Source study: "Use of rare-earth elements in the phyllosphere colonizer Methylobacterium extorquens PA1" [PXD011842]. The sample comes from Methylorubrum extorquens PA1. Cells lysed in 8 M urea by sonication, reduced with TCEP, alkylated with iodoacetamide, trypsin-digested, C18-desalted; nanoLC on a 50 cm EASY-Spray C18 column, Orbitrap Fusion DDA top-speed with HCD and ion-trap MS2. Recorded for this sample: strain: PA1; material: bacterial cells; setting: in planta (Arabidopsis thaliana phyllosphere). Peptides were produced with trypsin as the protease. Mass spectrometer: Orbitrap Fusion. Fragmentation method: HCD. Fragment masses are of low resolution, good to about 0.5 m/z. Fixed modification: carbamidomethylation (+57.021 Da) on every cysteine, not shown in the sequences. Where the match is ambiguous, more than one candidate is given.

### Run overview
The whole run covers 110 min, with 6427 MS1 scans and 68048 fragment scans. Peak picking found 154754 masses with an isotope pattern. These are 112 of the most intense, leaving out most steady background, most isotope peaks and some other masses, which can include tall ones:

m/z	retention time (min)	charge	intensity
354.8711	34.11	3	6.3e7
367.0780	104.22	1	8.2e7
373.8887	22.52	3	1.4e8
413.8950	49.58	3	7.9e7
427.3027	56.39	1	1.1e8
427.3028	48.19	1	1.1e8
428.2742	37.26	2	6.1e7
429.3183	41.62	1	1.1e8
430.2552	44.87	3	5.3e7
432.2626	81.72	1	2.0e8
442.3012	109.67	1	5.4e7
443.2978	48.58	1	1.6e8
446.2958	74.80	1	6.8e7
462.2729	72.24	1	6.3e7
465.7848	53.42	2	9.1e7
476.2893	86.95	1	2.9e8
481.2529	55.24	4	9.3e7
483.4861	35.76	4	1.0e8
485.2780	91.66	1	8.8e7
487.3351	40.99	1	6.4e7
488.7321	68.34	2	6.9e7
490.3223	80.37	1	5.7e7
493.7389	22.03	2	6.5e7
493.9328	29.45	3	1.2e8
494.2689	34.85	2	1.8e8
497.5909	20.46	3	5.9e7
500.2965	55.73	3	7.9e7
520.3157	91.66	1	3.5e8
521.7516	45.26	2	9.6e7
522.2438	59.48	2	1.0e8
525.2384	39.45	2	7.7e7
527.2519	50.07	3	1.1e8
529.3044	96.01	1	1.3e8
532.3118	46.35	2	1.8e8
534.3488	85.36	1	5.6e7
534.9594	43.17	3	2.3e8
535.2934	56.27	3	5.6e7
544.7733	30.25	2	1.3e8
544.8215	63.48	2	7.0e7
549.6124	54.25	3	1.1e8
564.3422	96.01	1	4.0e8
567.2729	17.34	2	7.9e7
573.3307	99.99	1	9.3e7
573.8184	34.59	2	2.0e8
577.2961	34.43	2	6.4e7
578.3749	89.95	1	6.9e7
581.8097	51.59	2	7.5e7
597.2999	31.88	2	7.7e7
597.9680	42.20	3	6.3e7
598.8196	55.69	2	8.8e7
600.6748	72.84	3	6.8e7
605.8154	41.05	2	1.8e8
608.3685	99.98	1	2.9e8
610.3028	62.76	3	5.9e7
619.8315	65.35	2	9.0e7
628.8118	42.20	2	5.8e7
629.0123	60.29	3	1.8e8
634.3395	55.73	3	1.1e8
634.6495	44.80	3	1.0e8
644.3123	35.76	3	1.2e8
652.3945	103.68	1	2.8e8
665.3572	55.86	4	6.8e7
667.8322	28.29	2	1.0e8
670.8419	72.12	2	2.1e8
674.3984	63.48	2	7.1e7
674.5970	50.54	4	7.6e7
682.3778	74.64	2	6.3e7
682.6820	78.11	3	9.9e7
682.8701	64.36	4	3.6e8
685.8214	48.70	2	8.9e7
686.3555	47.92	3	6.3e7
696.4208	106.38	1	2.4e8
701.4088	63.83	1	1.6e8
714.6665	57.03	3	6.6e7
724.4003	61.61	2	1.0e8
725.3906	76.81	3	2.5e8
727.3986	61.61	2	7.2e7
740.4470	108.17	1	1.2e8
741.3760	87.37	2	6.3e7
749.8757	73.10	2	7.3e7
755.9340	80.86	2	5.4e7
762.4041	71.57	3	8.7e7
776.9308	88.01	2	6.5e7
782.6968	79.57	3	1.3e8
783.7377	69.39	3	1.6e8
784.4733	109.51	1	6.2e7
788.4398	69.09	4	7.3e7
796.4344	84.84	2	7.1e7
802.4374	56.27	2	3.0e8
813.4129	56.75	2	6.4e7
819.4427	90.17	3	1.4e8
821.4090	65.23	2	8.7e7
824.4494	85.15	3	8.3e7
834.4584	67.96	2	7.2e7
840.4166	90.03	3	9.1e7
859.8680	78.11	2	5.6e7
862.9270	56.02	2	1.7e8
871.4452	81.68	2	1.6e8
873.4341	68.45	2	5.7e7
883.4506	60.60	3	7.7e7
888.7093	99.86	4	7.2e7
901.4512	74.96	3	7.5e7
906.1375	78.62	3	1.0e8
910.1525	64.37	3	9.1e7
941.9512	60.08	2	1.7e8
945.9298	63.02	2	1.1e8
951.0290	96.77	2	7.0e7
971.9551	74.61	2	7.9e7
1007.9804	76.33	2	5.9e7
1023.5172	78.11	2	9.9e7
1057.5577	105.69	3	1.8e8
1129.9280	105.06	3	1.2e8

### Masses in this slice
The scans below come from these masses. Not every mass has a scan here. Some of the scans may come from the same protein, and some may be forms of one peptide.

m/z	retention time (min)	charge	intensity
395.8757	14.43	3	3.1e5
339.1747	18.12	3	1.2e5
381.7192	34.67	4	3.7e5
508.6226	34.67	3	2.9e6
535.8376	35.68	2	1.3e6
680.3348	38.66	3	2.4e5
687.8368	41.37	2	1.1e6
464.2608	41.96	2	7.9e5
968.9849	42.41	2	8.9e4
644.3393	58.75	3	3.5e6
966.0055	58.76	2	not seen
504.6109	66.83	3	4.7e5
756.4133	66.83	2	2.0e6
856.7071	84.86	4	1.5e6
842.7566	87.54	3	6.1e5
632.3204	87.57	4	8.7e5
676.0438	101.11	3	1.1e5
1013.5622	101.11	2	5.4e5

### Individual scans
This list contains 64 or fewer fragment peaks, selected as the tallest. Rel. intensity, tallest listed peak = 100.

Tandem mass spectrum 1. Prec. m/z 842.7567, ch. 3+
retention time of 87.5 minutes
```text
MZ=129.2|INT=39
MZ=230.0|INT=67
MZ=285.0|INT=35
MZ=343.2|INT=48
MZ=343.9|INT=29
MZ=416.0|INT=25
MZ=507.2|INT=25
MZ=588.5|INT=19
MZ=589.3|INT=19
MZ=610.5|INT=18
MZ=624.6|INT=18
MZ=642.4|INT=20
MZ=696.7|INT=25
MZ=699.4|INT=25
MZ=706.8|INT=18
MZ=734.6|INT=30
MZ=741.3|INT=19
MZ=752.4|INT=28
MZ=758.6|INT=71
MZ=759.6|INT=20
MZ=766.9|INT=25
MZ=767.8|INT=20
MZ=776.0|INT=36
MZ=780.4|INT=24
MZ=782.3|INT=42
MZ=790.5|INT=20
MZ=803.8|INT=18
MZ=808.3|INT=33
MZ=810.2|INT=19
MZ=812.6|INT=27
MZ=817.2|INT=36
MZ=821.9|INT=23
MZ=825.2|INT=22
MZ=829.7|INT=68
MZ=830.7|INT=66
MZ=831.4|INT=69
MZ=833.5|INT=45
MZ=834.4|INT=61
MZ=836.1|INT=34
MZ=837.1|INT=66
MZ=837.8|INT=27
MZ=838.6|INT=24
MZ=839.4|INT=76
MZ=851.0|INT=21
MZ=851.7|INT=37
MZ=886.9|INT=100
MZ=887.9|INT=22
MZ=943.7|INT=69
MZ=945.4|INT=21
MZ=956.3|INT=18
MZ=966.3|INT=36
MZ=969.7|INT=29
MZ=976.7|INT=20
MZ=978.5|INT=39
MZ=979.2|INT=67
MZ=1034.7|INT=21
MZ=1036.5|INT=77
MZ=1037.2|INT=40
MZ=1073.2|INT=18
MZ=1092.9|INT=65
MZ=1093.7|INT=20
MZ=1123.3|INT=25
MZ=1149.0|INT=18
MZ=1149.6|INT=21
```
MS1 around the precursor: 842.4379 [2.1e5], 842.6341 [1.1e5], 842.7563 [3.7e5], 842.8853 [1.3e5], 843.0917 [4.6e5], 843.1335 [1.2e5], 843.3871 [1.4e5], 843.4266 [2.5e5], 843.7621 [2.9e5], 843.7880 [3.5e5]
Explained peaks: 230.0 (b2); 343.2 (b3); 588.5 (y6); 610.5 (y12++); 642.4 (b6); 696.7 (y14++); 758.6 (y8); 759.6 (y8 M+1); 766.9 (b15-H2O++ or y23+++); 776.0 (b15++); 782.3 (y16++); 812.6 (y9-NH3); 829.7 (y9); 837.1 (prec-H2O+++); 851.0 (y17++); 886.9 (y18++); 969.7 (y20-H2O++ or b19++); 976.7 (y10); 978.5 (y20++); 1092.9 (y22++); 1149.0 (y23++)
Possible sequences:
- DNLLDAIAHGDGDKDFAGLATVAAR [99%]
From: Putative NAD-binding dehydrogenase, putative 2-hydroxy-3-oxopropionate reductase (TK0001_2611, A0A2N9APH7, Methylorubrum extorquens)

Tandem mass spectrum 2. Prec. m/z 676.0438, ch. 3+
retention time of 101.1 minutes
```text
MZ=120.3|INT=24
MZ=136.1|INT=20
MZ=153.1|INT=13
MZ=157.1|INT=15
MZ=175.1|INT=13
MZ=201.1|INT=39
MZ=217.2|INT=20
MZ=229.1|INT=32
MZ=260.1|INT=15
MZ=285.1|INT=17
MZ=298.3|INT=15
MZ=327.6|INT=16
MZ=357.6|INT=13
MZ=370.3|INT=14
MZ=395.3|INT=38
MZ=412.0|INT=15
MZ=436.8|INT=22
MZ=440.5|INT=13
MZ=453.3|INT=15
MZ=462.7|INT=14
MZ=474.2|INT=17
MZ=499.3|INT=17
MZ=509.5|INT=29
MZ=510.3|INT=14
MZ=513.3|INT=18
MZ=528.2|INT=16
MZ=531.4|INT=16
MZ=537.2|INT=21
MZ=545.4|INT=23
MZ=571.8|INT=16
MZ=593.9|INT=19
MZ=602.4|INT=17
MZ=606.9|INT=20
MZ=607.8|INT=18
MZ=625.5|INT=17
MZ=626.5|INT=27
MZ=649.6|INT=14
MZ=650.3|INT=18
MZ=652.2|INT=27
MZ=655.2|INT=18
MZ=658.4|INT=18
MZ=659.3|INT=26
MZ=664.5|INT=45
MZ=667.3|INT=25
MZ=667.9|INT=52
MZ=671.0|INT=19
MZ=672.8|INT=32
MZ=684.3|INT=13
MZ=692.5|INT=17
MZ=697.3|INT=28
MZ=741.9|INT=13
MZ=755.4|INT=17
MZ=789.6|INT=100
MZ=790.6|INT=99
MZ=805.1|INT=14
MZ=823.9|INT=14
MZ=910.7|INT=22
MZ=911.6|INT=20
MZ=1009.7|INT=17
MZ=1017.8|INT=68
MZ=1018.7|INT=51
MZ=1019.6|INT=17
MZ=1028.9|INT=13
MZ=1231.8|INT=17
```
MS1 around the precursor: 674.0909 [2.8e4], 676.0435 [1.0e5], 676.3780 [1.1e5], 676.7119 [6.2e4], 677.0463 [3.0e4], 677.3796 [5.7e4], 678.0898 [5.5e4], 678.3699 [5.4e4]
Explained peaks: 120.3 (Imm-F); 157.1 (a2 or y1-H2O); 175.1 (y1); 298.3 (b3); 370.3 (y3-NH3); 395.3 (y7++); 440.5 (b5); 509.5 (y9++); 545.4 (y5); 626.5 (b7); 667.9 (b14++); 692.5 (y6); 697.3 (b8); 789.6 (y7); 910.7 (b10); 1009.7 (b11); 1017.8 (y9); 1018.7 (y9 M+1)
Possible sequences:
- LALAAGEAVNVPMPFASVLR [99%]
From: Putative NAD-binding dehydrogenase, putative 2-hydroxy-3-oxopropionate reductase (TK0001_2611, A0A2N9APH7, Methylorubrum extorquens)

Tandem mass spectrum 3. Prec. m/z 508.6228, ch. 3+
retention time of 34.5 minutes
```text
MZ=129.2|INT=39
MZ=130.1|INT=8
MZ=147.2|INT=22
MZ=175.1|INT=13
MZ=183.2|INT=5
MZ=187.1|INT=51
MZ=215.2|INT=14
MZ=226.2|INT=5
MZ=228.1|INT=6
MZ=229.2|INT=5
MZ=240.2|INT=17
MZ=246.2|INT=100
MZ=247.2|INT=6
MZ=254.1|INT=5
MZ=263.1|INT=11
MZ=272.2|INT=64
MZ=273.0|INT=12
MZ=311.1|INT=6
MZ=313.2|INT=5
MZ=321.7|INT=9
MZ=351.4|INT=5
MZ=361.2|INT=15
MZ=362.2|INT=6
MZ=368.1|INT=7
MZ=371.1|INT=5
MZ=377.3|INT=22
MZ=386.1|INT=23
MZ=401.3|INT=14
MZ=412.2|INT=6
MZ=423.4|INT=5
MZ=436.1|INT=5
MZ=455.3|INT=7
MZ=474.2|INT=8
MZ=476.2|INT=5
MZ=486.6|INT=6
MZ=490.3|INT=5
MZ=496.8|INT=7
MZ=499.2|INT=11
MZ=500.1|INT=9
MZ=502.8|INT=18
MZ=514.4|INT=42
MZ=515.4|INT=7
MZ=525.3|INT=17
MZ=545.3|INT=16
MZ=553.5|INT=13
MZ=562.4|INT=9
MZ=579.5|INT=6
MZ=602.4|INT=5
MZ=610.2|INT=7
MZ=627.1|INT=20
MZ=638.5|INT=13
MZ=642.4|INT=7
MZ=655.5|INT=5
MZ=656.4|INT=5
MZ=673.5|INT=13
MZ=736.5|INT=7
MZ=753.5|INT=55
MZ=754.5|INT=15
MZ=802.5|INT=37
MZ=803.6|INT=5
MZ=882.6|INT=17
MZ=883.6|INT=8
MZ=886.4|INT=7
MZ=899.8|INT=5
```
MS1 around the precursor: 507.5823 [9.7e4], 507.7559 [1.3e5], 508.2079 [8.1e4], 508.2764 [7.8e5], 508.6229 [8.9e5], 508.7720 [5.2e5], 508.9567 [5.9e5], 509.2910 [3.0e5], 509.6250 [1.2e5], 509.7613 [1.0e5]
Explained peaks: 129.2 (a1); 175.1 (y1); 226.2 (a2); 263.1 (b5++); 272.2 (y2); 321.7 (y5++); 377.3 (b7++ or y6-H2O++); 386.1 (y6++); 401.3 (y3); 496.8 (b9-H2O++); 502.8 (prec-H2O+++); 514.4 (y4); 515.4 (y4 M+1); 525.3 (b5); 553.5 (b10-H2O++); 562.4 (b10++); 579.5 (y10++); 627.1 (b11++ or y11-H2O++); 638.5 (b6); 642.4 (y5); 736.5 (b7-NH3); 753.5 (b7); 754.5 (b7 M+1); 882.6 (b8); 883.6 (b8 M+1)
Possible sequences:
- RPLSALDEKLEPR [99%]
From: Cytochrome ubiquinol oxidase subunit I (BK022_19370, A0A1S1P2X3, Methylorubrum extorquens)

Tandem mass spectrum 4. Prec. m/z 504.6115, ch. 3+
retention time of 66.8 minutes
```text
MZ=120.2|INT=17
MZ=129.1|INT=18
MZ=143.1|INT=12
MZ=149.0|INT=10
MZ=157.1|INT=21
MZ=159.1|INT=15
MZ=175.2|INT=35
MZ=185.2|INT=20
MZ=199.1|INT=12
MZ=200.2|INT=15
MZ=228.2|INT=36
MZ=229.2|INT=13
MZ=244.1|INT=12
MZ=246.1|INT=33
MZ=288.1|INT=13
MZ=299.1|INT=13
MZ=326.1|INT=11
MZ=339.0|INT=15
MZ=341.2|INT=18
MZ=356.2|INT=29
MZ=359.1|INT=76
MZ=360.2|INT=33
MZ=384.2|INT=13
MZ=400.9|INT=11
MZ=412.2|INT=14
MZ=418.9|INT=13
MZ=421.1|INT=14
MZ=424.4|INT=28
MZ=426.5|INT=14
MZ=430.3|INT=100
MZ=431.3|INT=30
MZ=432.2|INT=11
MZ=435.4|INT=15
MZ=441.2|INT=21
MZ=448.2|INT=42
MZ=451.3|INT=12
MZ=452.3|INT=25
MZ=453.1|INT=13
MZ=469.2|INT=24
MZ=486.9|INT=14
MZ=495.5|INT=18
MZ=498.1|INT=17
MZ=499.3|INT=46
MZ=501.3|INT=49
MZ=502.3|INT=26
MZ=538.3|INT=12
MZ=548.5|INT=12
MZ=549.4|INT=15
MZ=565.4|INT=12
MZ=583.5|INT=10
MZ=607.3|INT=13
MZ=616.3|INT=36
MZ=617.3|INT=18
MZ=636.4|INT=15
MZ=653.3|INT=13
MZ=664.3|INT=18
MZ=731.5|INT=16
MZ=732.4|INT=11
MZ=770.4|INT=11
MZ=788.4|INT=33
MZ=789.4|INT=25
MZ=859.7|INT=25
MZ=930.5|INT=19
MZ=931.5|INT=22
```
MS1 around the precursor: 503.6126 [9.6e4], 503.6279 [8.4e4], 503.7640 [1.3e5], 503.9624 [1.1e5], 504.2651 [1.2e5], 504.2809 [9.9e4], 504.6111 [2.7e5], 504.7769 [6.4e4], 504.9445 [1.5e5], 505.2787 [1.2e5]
Explained peaks: 129.1 (b2); 157.1 (y1-H2O); 175.2 (y1); 228.2 (y2-H2O); 246.1 (y2); 341.2 (y3-H2O); 356.2 (b4); 359.1 (y3); 430.3 (y4); 431.3 (y4 M+1); 451.3 (b5-H2O); 469.2 (b5); 501.3 (y5); 616.3 (y6); 617.3 (y6 M+1); 653.3 (b7); 731.5 (y7); 788.4 (y8); 930.5 (y10)
Possible sequences:
- GALNIIAAGDDAAIAR [99%]
From: Putative NAD-binding dehydrogenase, putative 2-hydroxy-3-oxopropionate reductase (TK0001_2611, A0A2N9APH7, Methylorubrum extorquens)

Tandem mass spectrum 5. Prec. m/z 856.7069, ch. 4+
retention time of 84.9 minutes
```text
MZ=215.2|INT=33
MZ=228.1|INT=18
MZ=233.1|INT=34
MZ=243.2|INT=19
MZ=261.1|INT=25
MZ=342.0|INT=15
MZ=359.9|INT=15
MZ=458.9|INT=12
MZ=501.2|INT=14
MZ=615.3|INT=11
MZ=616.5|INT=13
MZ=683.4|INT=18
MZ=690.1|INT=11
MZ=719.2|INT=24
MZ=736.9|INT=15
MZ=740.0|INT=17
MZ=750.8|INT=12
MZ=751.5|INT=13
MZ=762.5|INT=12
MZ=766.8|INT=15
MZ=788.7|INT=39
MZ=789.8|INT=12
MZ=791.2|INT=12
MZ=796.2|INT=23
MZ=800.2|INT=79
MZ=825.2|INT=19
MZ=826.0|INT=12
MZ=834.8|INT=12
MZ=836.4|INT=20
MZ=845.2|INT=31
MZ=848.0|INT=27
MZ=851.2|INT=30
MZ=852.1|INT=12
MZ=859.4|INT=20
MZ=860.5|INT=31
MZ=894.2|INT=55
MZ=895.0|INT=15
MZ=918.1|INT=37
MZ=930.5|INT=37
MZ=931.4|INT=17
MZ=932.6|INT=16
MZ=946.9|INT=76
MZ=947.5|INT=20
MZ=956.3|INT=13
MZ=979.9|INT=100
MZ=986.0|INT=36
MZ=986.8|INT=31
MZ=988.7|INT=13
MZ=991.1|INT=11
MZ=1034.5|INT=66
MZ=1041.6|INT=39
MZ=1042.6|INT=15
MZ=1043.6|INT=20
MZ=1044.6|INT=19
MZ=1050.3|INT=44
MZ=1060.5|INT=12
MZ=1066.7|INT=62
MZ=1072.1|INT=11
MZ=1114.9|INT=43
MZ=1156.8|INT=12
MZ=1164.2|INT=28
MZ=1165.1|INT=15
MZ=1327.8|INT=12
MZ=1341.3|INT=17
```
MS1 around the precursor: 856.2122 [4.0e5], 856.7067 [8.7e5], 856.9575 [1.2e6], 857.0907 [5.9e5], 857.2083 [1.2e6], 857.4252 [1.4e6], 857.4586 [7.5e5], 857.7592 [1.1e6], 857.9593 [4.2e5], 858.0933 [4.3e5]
Against scan 4, the neutral mass is about 1911.99 Da heavier. Shared peaks include scan 4's y5, y6 and y10.
Explained peaks: 228.1 (b3); 501.2 (y5); 616.5 (y6); 859.4 (y9); 894.2 (y27+++); 930.5 (y10); 931.4 (y10 M+1); 946.9 (y29+++); 956.3 (y20++); 979.9 (y30+++); 1043.6 (y11); 1156.8 (y12)
Possible sequences:
- AGVPYVSAPVFGRPDAAEKGALNIIAAGDDAAIAR [90%]
From: Putative NAD-binding dehydrogenase, putative 2-hydroxy-3-oxopropionate reductase (TK0001_2611, A0A2N9APH7, Methylorubrum extorquens)

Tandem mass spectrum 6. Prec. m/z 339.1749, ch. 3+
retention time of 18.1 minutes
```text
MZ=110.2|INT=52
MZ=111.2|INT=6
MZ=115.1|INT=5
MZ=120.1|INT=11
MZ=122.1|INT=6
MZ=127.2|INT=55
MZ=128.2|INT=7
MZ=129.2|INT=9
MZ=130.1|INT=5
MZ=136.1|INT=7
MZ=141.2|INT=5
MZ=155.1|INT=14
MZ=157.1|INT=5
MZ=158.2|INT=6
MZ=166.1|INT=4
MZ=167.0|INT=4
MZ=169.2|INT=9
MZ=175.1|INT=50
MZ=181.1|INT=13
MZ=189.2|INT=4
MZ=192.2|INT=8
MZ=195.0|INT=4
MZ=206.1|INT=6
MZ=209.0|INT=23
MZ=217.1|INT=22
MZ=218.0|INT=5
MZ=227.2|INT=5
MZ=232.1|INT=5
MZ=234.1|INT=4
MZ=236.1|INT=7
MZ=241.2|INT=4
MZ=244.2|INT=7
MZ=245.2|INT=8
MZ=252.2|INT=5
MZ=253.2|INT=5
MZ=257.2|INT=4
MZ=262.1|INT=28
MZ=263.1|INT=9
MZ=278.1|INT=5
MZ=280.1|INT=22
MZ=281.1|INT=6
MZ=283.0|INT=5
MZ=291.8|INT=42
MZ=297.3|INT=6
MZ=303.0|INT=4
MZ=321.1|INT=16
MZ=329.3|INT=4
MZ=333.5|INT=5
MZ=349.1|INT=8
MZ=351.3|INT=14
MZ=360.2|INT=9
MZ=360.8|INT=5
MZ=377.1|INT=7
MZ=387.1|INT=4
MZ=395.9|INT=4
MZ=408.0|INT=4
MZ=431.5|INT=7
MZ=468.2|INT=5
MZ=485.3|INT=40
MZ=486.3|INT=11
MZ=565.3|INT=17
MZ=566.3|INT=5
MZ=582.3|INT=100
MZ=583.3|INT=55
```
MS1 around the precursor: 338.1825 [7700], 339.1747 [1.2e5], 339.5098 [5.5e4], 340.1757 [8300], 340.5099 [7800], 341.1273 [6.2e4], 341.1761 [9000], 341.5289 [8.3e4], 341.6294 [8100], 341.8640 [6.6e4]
Explained peaks: 110.2 (Imm-H); 120.1 (Imm-F); 127.2 (a2); 136.1 (Imm-Y); 155.1 (b2); 175.1 (y1); 291.8 (y4++); 321.1 (y2-NH3); 360.2 (y5++); 485.3 (y3); 486.3 (y3 M+1); 565.3 (y4-NH3); 566.3 (y4-NH3 M+1); 582.3 (y4)
Possible sequences:
- GPAAHPFYR [99%]
From: Glutathione peroxidase (BK022_22190, A0A1S1P1G9, Methylorubrum extorquens)

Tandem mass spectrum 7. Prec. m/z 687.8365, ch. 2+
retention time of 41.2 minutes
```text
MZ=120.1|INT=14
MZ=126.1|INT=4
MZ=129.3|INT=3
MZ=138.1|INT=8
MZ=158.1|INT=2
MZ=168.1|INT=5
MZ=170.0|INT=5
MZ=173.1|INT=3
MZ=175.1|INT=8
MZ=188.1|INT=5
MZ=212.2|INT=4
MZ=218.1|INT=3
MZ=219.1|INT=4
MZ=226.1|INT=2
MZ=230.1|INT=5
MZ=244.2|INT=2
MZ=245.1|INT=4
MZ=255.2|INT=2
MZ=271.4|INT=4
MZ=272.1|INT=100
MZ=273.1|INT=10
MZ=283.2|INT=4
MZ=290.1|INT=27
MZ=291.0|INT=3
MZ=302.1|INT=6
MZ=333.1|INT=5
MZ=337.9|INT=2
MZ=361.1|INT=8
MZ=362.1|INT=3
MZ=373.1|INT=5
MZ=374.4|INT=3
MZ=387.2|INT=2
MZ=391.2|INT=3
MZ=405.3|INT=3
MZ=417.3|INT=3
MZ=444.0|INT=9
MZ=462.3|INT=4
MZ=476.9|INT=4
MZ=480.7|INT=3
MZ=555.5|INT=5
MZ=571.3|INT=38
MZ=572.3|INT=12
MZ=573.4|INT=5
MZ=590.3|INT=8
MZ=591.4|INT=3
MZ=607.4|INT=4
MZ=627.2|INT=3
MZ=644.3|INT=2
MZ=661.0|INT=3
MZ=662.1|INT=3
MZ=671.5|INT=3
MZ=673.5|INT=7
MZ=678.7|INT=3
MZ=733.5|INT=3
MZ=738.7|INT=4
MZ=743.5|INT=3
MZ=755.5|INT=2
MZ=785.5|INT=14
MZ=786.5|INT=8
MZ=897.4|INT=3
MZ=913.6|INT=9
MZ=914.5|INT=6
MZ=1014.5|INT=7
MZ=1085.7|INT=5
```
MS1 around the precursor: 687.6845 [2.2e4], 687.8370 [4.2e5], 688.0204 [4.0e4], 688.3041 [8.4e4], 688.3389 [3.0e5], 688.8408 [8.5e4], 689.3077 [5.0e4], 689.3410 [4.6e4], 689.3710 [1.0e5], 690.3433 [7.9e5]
Explained peaks: 120.1 (Imm-F); 158.1 (y1-NH3); 175.1 (y1); 255.2 (y2-NH3); 272.1 (y2); 290.1 (b3); 333.1 (a4); 361.1 (b4); 362.1 (b4 M+1); 387.2 (y3); 444.0 (b5-H2O); 462.3 (b5); 571.3 (y5); 590.3 (b6); 591.4 (b6 M+1); 671.5 (b7-H2O); 785.5 (y7); 913.6 (y8); 914.5 (y8 M+1); 1014.5 (y9)
Possible sequences:
- AAFATQVDPSDPR [99%]
From: Glutathione peroxidase (BK022_22190, A0A1S1P1G9, Methylorubrum extorquens)

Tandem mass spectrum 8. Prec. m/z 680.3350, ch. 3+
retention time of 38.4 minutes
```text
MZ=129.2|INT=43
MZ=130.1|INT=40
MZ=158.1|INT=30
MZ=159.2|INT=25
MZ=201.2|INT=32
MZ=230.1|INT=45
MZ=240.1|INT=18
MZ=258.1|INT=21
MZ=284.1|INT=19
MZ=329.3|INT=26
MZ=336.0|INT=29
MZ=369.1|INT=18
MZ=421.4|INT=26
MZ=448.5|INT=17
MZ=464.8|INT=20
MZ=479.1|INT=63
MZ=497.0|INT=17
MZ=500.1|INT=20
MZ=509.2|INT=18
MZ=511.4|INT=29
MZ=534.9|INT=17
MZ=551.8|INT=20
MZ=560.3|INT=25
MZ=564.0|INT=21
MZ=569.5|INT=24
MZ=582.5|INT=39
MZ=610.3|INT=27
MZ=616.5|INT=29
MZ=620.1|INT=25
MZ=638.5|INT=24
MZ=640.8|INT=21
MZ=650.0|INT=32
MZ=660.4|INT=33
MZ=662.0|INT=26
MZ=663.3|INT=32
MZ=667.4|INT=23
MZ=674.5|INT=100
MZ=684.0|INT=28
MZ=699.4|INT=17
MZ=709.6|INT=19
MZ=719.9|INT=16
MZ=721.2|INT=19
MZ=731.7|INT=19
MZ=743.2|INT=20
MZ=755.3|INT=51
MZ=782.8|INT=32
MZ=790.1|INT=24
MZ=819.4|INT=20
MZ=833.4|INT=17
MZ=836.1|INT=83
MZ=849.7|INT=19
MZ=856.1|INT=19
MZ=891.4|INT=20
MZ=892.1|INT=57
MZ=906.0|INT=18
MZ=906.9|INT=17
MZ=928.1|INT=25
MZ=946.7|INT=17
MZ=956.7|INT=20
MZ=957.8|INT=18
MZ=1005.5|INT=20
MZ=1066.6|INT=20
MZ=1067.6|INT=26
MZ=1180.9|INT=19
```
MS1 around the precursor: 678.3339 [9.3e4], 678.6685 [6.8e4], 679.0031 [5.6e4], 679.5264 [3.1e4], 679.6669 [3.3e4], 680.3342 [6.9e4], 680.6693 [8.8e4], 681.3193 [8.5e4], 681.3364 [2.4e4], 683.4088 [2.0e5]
Explained peaks: 129.2 (y1-H2O); 230.1 (a2); 240.1 (b2-H2O); 258.1 (b2); 284.1 (y2); 329.3 (b3); 663.3 (y11++); 674.5 (prec-H2O+++); 856.1 (y14++); 891.4 (y15++)
Possible sequences:
- WAAEQKPGQSPQWNFHK [99%]
From: Glutathione peroxidase (BK022_22190, A0A1S1P1G9, Methylorubrum extorquens)

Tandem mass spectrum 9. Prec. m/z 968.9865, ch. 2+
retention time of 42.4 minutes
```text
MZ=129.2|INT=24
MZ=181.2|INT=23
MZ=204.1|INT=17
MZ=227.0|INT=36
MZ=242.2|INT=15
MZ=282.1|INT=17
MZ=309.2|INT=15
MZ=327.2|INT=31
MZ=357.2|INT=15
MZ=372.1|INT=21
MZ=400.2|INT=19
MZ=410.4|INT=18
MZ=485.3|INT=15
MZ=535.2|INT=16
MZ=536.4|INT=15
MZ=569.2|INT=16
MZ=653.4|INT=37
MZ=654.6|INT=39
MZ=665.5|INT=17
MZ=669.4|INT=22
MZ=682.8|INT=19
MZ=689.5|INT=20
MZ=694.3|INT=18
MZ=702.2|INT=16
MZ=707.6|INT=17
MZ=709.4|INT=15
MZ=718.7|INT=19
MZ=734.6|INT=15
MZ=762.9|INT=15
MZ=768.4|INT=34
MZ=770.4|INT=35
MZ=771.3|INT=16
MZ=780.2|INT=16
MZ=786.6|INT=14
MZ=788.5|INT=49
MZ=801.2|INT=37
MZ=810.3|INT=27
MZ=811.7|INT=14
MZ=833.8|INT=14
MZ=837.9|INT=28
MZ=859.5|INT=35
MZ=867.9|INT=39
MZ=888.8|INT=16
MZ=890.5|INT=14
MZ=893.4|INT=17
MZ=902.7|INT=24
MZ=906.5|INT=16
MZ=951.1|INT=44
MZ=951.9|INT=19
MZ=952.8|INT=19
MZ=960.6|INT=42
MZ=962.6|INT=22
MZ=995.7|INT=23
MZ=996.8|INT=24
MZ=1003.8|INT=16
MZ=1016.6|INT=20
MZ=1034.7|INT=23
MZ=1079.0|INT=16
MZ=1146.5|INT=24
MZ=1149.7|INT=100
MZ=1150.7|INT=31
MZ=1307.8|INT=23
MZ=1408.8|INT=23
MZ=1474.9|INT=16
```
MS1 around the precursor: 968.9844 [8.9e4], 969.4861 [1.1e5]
Explained peaks: 282.1 (b3-H2O); 485.3 (y4); 653.4 (y6); 654.6 (y14++); 669.4 (b7-H2O); 770.4 (b8-H2O); 771.3 (b8-H2O M+1); 788.5 (b8); 867.9 (y18++); 995.7 (y10); 1149.7 (y12); 1150.7 (y12 M+1); 1307.8 (y14); 1408.8 (y15)
Possible sequences:
- SDPTQTGTPGSGPTPALKQP [90%]
From: SGNH/GDSL hydrolase family protein (KEC54_04950, A0AAX3WJA9, Methylorubrum extorquens)

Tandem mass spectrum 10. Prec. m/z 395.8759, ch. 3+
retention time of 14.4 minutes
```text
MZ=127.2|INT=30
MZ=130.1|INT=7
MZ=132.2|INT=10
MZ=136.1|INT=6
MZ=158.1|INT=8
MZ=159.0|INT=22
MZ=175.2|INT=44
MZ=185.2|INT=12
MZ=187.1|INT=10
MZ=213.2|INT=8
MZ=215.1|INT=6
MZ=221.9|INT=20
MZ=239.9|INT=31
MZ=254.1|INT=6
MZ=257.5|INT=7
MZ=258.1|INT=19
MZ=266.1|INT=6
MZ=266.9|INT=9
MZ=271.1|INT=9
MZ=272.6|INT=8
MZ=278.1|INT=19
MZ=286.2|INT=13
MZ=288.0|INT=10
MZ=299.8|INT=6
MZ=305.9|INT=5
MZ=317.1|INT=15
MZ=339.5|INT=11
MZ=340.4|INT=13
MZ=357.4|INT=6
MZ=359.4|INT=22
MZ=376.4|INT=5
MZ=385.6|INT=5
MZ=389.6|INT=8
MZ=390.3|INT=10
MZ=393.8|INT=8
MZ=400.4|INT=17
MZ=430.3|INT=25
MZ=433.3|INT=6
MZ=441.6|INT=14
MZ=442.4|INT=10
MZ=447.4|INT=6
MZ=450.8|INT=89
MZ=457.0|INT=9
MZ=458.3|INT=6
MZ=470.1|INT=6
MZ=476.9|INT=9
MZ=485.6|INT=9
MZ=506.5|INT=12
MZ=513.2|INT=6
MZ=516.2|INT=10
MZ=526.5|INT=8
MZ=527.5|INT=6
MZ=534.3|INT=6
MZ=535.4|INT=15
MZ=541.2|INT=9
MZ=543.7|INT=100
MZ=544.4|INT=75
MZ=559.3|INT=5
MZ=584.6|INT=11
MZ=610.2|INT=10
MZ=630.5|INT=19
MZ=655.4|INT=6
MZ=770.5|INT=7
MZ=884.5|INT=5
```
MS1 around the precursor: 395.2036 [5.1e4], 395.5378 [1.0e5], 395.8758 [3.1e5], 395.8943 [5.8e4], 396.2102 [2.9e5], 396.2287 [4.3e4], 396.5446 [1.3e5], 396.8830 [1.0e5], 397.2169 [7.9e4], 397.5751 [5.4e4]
Explained peaks: 158.1 (y1-NH3); 175.2 (y1); 272.6 (y5++); 286.2 (b2); 317.1 (y3); 390.3 (prec-H2O+++); 393.8 (y7++); 400.4 (b3); 450.8 (y8++); 506.5 (b9++); 543.7 (y9++ or y5); 630.5 (y6)
Possible sequences:
- VWNRSPEAAR [99%]
From: Putative NAD-binding dehydrogenase, putative 2-hydroxy-3-oxopropionate reductase (TK0001_2611, A0A2N9APH7, Methylorubrum extorquens)

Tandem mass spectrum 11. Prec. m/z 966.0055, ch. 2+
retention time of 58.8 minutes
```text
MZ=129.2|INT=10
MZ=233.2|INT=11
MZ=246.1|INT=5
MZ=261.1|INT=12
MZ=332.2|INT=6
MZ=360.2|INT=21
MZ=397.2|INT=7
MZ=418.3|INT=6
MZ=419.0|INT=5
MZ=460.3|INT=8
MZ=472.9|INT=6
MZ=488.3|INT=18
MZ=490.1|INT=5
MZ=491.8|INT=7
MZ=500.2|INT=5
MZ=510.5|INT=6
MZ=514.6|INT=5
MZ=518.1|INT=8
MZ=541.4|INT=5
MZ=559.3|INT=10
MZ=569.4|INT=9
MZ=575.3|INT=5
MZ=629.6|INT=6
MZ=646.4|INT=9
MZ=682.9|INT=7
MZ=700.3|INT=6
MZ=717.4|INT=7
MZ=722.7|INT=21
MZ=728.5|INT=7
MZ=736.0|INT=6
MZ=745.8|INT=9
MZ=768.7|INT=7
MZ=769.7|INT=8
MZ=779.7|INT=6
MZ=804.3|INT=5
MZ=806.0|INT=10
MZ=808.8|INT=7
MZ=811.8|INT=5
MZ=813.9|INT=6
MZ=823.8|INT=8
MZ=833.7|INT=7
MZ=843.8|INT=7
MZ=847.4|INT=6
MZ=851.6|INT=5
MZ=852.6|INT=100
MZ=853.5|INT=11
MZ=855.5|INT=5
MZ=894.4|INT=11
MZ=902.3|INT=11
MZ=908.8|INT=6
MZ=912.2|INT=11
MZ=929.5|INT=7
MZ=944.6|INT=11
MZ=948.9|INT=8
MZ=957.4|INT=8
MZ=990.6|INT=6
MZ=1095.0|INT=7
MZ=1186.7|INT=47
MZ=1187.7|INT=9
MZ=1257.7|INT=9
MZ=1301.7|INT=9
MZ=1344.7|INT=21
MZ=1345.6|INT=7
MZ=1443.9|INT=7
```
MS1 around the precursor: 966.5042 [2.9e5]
Explained peaks: 129.2 (b2); 418.3 (y4); 460.3 (a5); 488.3 (b5); 559.3 (a6); 569.4 (b6-H2O); 646.4 (a7); 717.4 (a8); 722.7 (y14++); 852.6 (y16++); 902.3 (y17++); 990.6 (y9); 1186.7 (y11); 1187.7 (y11 M+1); 1257.7 (y12); 1301.7 (b13); 1344.7 (y13); 1345.6 (y13 M+1); 1443.9 (y14)
Possible sequences:
- AGVPYVSAPVFGRPDAAEK [99%]
From: Putative NAD-binding dehydrogenase, putative 2-hydroxy-3-oxopropionate reductase (TK0001_2611, A0A2N9APH7, Methylorubrum extorquens)

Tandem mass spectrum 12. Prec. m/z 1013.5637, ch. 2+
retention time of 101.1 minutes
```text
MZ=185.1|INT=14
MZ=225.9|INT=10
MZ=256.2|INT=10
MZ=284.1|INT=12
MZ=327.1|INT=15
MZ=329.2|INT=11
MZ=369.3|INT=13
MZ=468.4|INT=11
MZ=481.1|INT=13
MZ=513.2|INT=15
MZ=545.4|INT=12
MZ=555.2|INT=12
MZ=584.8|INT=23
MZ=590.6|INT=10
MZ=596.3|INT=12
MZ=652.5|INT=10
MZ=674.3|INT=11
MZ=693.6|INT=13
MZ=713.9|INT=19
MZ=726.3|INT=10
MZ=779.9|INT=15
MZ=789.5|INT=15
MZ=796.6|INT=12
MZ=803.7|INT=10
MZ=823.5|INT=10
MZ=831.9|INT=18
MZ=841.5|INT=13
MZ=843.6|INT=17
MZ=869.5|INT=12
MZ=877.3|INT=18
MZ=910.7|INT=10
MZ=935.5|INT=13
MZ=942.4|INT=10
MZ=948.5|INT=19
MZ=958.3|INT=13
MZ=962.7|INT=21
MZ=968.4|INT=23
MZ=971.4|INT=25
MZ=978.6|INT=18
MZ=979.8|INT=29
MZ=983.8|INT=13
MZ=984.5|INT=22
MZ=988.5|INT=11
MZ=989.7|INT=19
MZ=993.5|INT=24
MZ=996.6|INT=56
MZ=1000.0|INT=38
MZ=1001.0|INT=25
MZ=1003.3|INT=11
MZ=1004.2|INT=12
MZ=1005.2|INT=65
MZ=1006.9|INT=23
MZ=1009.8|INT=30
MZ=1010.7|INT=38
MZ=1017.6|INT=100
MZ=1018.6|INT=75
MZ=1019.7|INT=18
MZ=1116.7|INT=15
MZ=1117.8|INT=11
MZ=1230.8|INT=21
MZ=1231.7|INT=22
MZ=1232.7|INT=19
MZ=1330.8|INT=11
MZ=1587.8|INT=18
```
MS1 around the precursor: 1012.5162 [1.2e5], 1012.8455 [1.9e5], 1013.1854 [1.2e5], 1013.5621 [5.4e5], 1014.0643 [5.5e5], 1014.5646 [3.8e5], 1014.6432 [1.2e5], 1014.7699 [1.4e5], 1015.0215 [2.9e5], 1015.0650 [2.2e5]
Same neutral mass as scan 2, in a different charge state and at about the same time. Shared peaks include scan 2's b10, b11, y5, y7 and y9.
Explained peaks: 185.1 (b2); 369.3 (b4); 545.4 (y5); 789.5 (y7); 796.6 (b9); 910.7 (b10); 1009.8 (b11); 1017.6 (y9); 1018.6 (y9 M+1); 1116.7 (y10); 1117.8 (y10 M+1); 1230.8 (y11)
Possible sequences:
- LALAAGEAVNVPMPFASVLR [90%]
From: Putative NAD-binding dehydrogenase, putative 2-hydroxy-3-oxopropionate reductase (TK0001_2611, A0A2N9APH7, Methylorubrum extorquens)

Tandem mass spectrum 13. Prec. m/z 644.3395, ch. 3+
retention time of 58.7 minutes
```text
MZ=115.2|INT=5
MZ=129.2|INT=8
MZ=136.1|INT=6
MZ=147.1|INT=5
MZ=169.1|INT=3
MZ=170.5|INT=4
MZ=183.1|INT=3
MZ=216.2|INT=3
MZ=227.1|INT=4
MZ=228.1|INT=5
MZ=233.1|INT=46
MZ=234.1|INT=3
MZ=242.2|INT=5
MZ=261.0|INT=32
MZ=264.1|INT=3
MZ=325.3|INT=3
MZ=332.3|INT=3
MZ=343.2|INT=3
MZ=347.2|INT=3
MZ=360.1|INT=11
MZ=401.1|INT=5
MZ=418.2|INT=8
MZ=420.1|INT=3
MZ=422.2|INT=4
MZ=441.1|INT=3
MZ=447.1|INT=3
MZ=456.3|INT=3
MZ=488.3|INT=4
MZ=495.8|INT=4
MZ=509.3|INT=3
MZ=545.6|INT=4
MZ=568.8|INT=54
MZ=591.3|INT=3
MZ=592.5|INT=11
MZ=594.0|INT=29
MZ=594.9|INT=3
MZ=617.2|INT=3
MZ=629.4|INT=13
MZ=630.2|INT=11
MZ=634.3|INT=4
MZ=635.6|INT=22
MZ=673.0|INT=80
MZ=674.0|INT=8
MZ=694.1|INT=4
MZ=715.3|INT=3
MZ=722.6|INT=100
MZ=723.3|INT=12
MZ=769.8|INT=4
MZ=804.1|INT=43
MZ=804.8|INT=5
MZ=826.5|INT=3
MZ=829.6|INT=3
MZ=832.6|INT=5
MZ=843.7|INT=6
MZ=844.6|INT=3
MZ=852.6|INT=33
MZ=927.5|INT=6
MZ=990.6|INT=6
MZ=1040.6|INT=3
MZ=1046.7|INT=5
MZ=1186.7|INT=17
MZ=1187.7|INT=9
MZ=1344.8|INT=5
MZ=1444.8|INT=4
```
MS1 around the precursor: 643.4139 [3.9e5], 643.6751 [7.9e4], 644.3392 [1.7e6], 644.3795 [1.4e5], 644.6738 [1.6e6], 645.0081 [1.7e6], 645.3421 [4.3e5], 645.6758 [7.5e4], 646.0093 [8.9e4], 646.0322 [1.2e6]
Same neutral mass as scan 11, at another charge and at about the same time. Shared peaks include scan 11's b5, y4, y9, y11, y13, y14++ and y16++.
Explained peaks: 129.2 (b2 or y1-H2O); 136.1 (Imm-Y); 147.1 (y1); 228.1 (b3); 325.3 (b4); 347.2 (y3); 418.2 (y4); 488.3 (b5); 495.8 (y9++); 568.8 (y16+++); 594.0 (y11++); 629.4 (y12++); 673.0 (y13++); 722.6 (y14++); 804.1 (y15++); 826.5 (y8-NH3); 852.6 (y16++); 990.6 (y9); 1186.7 (y11); 1187.7 (y11 M+1); 1344.8 (y13)
Possible sequences:
- AGVPYVSAPVFGRPDAAEK [99%]
From: Putative NAD-binding dehydrogenase, putative 2-hydroxy-3-oxopropionate reductase (TK0001_2611, A0A2N9APH7, Methylorubrum extorquens)

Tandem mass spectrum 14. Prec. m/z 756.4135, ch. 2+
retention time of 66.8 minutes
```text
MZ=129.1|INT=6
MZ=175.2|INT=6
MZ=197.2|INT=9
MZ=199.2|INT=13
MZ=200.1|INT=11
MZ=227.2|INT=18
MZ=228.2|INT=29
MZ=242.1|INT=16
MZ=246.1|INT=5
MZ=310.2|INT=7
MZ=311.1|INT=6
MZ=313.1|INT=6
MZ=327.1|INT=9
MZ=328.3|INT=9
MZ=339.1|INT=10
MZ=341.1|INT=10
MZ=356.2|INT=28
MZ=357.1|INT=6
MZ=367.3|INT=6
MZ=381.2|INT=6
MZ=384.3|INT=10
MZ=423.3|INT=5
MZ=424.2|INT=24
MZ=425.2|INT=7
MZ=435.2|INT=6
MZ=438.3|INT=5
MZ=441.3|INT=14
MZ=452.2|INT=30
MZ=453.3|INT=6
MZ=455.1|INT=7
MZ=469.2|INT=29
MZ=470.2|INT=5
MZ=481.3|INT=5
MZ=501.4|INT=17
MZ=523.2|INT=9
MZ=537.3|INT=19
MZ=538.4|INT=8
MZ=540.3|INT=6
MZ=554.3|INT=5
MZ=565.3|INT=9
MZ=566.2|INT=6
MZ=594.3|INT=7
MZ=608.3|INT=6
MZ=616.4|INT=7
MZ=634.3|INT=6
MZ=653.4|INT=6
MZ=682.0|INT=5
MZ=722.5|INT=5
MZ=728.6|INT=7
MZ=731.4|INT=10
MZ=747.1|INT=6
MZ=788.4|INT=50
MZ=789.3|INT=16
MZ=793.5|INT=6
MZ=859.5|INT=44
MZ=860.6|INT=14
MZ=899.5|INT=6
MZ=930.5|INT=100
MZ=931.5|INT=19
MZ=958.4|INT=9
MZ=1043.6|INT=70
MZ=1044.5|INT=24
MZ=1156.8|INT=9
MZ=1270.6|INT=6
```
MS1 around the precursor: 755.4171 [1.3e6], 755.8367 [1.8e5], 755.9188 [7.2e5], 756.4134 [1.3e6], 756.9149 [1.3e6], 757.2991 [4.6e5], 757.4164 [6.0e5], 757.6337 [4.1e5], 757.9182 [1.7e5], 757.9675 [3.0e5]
Same neutral mass as scan 4, at another charge and at about the same time. Recurring here: that scan's b7, y1, y2, y5, y6, y7, y8 and y10.
Explained peaks: 129.1 (b2); 175.2 (y1); 228.2 (y2-H2O); 242.1 (b3); 246.1 (y2); 339.1 (b4-NH3); 356.2 (b4); 357.1 (b4 M+1); 441.3 (a5); 452.2 (b5-NH3); 453.3 (b5-NH3 M+1); 469.2 (b5); 470.2 (b5 M+1); 501.4 (y5); 554.3 (a6); 565.3 (b6-NH3); 616.4 (y6); 653.4 (b7); 731.4 (y7); 788.4 (y8); 789.3 (y8 M+1); 859.5 (y9); 860.6 (y9 M+1); 930.5 (y10); 931.5 (y10 M+1); 1043.6 (y11); 1044.5 (y11 M+1); 1156.8 (y12); 1270.6 (y13)
Possible sequences:
- GALNIIAAGDDAAIAR [99%]
From: Putative NAD-binding dehydrogenase, putative 2-hydroxy-3-oxopropionate reductase (TK0001_2611, A0A2N9APH7, Methylorubrum extorquens)

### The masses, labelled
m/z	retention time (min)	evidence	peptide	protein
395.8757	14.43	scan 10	VWNRSPEAAR	Putative NAD-binding dehydrogenase, putative 2-hydroxy-3-oxopropionate reductase (A0A2N9APH7)
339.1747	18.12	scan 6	GPAAHPFYR	Glutathione peroxidase (A0A1S1P1G9)
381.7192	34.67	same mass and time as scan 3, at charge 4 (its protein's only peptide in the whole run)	RPLSALDEKLEPR	Cytochrome ubiquinol oxidase subunit I (A0A1S1P2X3) (rests on one peptide)
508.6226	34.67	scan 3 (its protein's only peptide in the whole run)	RPLSALDEKLEPR	Cytochrome ubiquinol oxidase subunit I (A0A1S1P2X3) (rests on one peptide)
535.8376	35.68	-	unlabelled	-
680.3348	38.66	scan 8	WAAEQKPGQSPQWNFHK	Glutathione peroxidase (A0A1S1P1G9)
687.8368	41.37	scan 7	AAFATQVDPSDPR	Glutathione peroxidase (A0A1S1P1G9)
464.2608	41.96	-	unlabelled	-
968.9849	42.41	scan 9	SDPTQTGTPGSGPTPALKQP	SGNH/GDSL hydrolase family protein (A0AAX3WJA9)
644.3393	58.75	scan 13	AGVPYVSAPVFGRPDAAEK	Putative NAD-binding dehydrogenase, putative 2-hydroxy-3-oxopropionate reductase (A0A2N9APH7)
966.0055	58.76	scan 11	AGVPYVSAPVFGRPDAAEK	Putative NAD-binding dehydrogenase, putative 2-hydroxy-3-oxopropionate reductase (A0A2N9APH7)
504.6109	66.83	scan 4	GALNIIAAGDDAAIAR	Putative NAD-binding dehydrogenase, putative 2-hydroxy-3-oxopropionate reductase (A0A2N9APH7)
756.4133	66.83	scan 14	GALNIIAAGDDAAIAR	Putative NAD-binding dehydrogenase, putative 2-hydroxy-3-oxopropionate reductase (A0A2N9APH7)
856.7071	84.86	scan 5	AGVPYVSAPVFGRPDAAEKGALNIIAAGDDAAIAR	Putative NAD-binding dehydrogenase, putative 2-hydroxy-3-oxopropionate reductase (A0A2N9APH7)
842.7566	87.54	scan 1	DNLLDAIAHGDGDKDFAGLATVAAR	Putative NAD-binding dehydrogenase, putative 2-hydroxy-3-oxopropionate reductase (A0A2N9APH7)
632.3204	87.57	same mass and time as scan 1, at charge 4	DNLLDAIAHGDGDKDFAGLATVAAR	Putative NAD-binding dehydrogenase, putative 2-hydroxy-3-oxopropionate reductase (A0A2N9APH7)
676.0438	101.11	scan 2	LALAAGEAVNVPMPFASVLR	Putative NAD-binding dehydrogenase, putative 2-hydroxy-3-oxopropionate reductase (A0A2N9APH7)
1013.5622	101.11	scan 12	LALAAGEAVNVPMPFASVLR	Putative NAD-binding dehydrogenase, putative 2-hydroxy-3-oxopropionate reductase (A0A2N9APH7)

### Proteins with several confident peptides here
- Scans 1, 2, 4, 5, 10, 11, 12, 13 and 14: 6 peptides of Putative NAD-binding dehydrogenase, putative 2-hydroxy-3-oxopropionate reductase (TK0001_2611, A0A2N9APH7, Methylorubrum extorquens). These scans cover residues 28-37, 107-141 and 240-284 of its 288 residues.
- Scans 6, 7 and 8: 3 peptides of Glutathione peroxidase (BK022_22190, A0A1S1P1G9, Methylorubrum extorquens). These scans cover residues 124-149 and 160-172 of its 184 residues.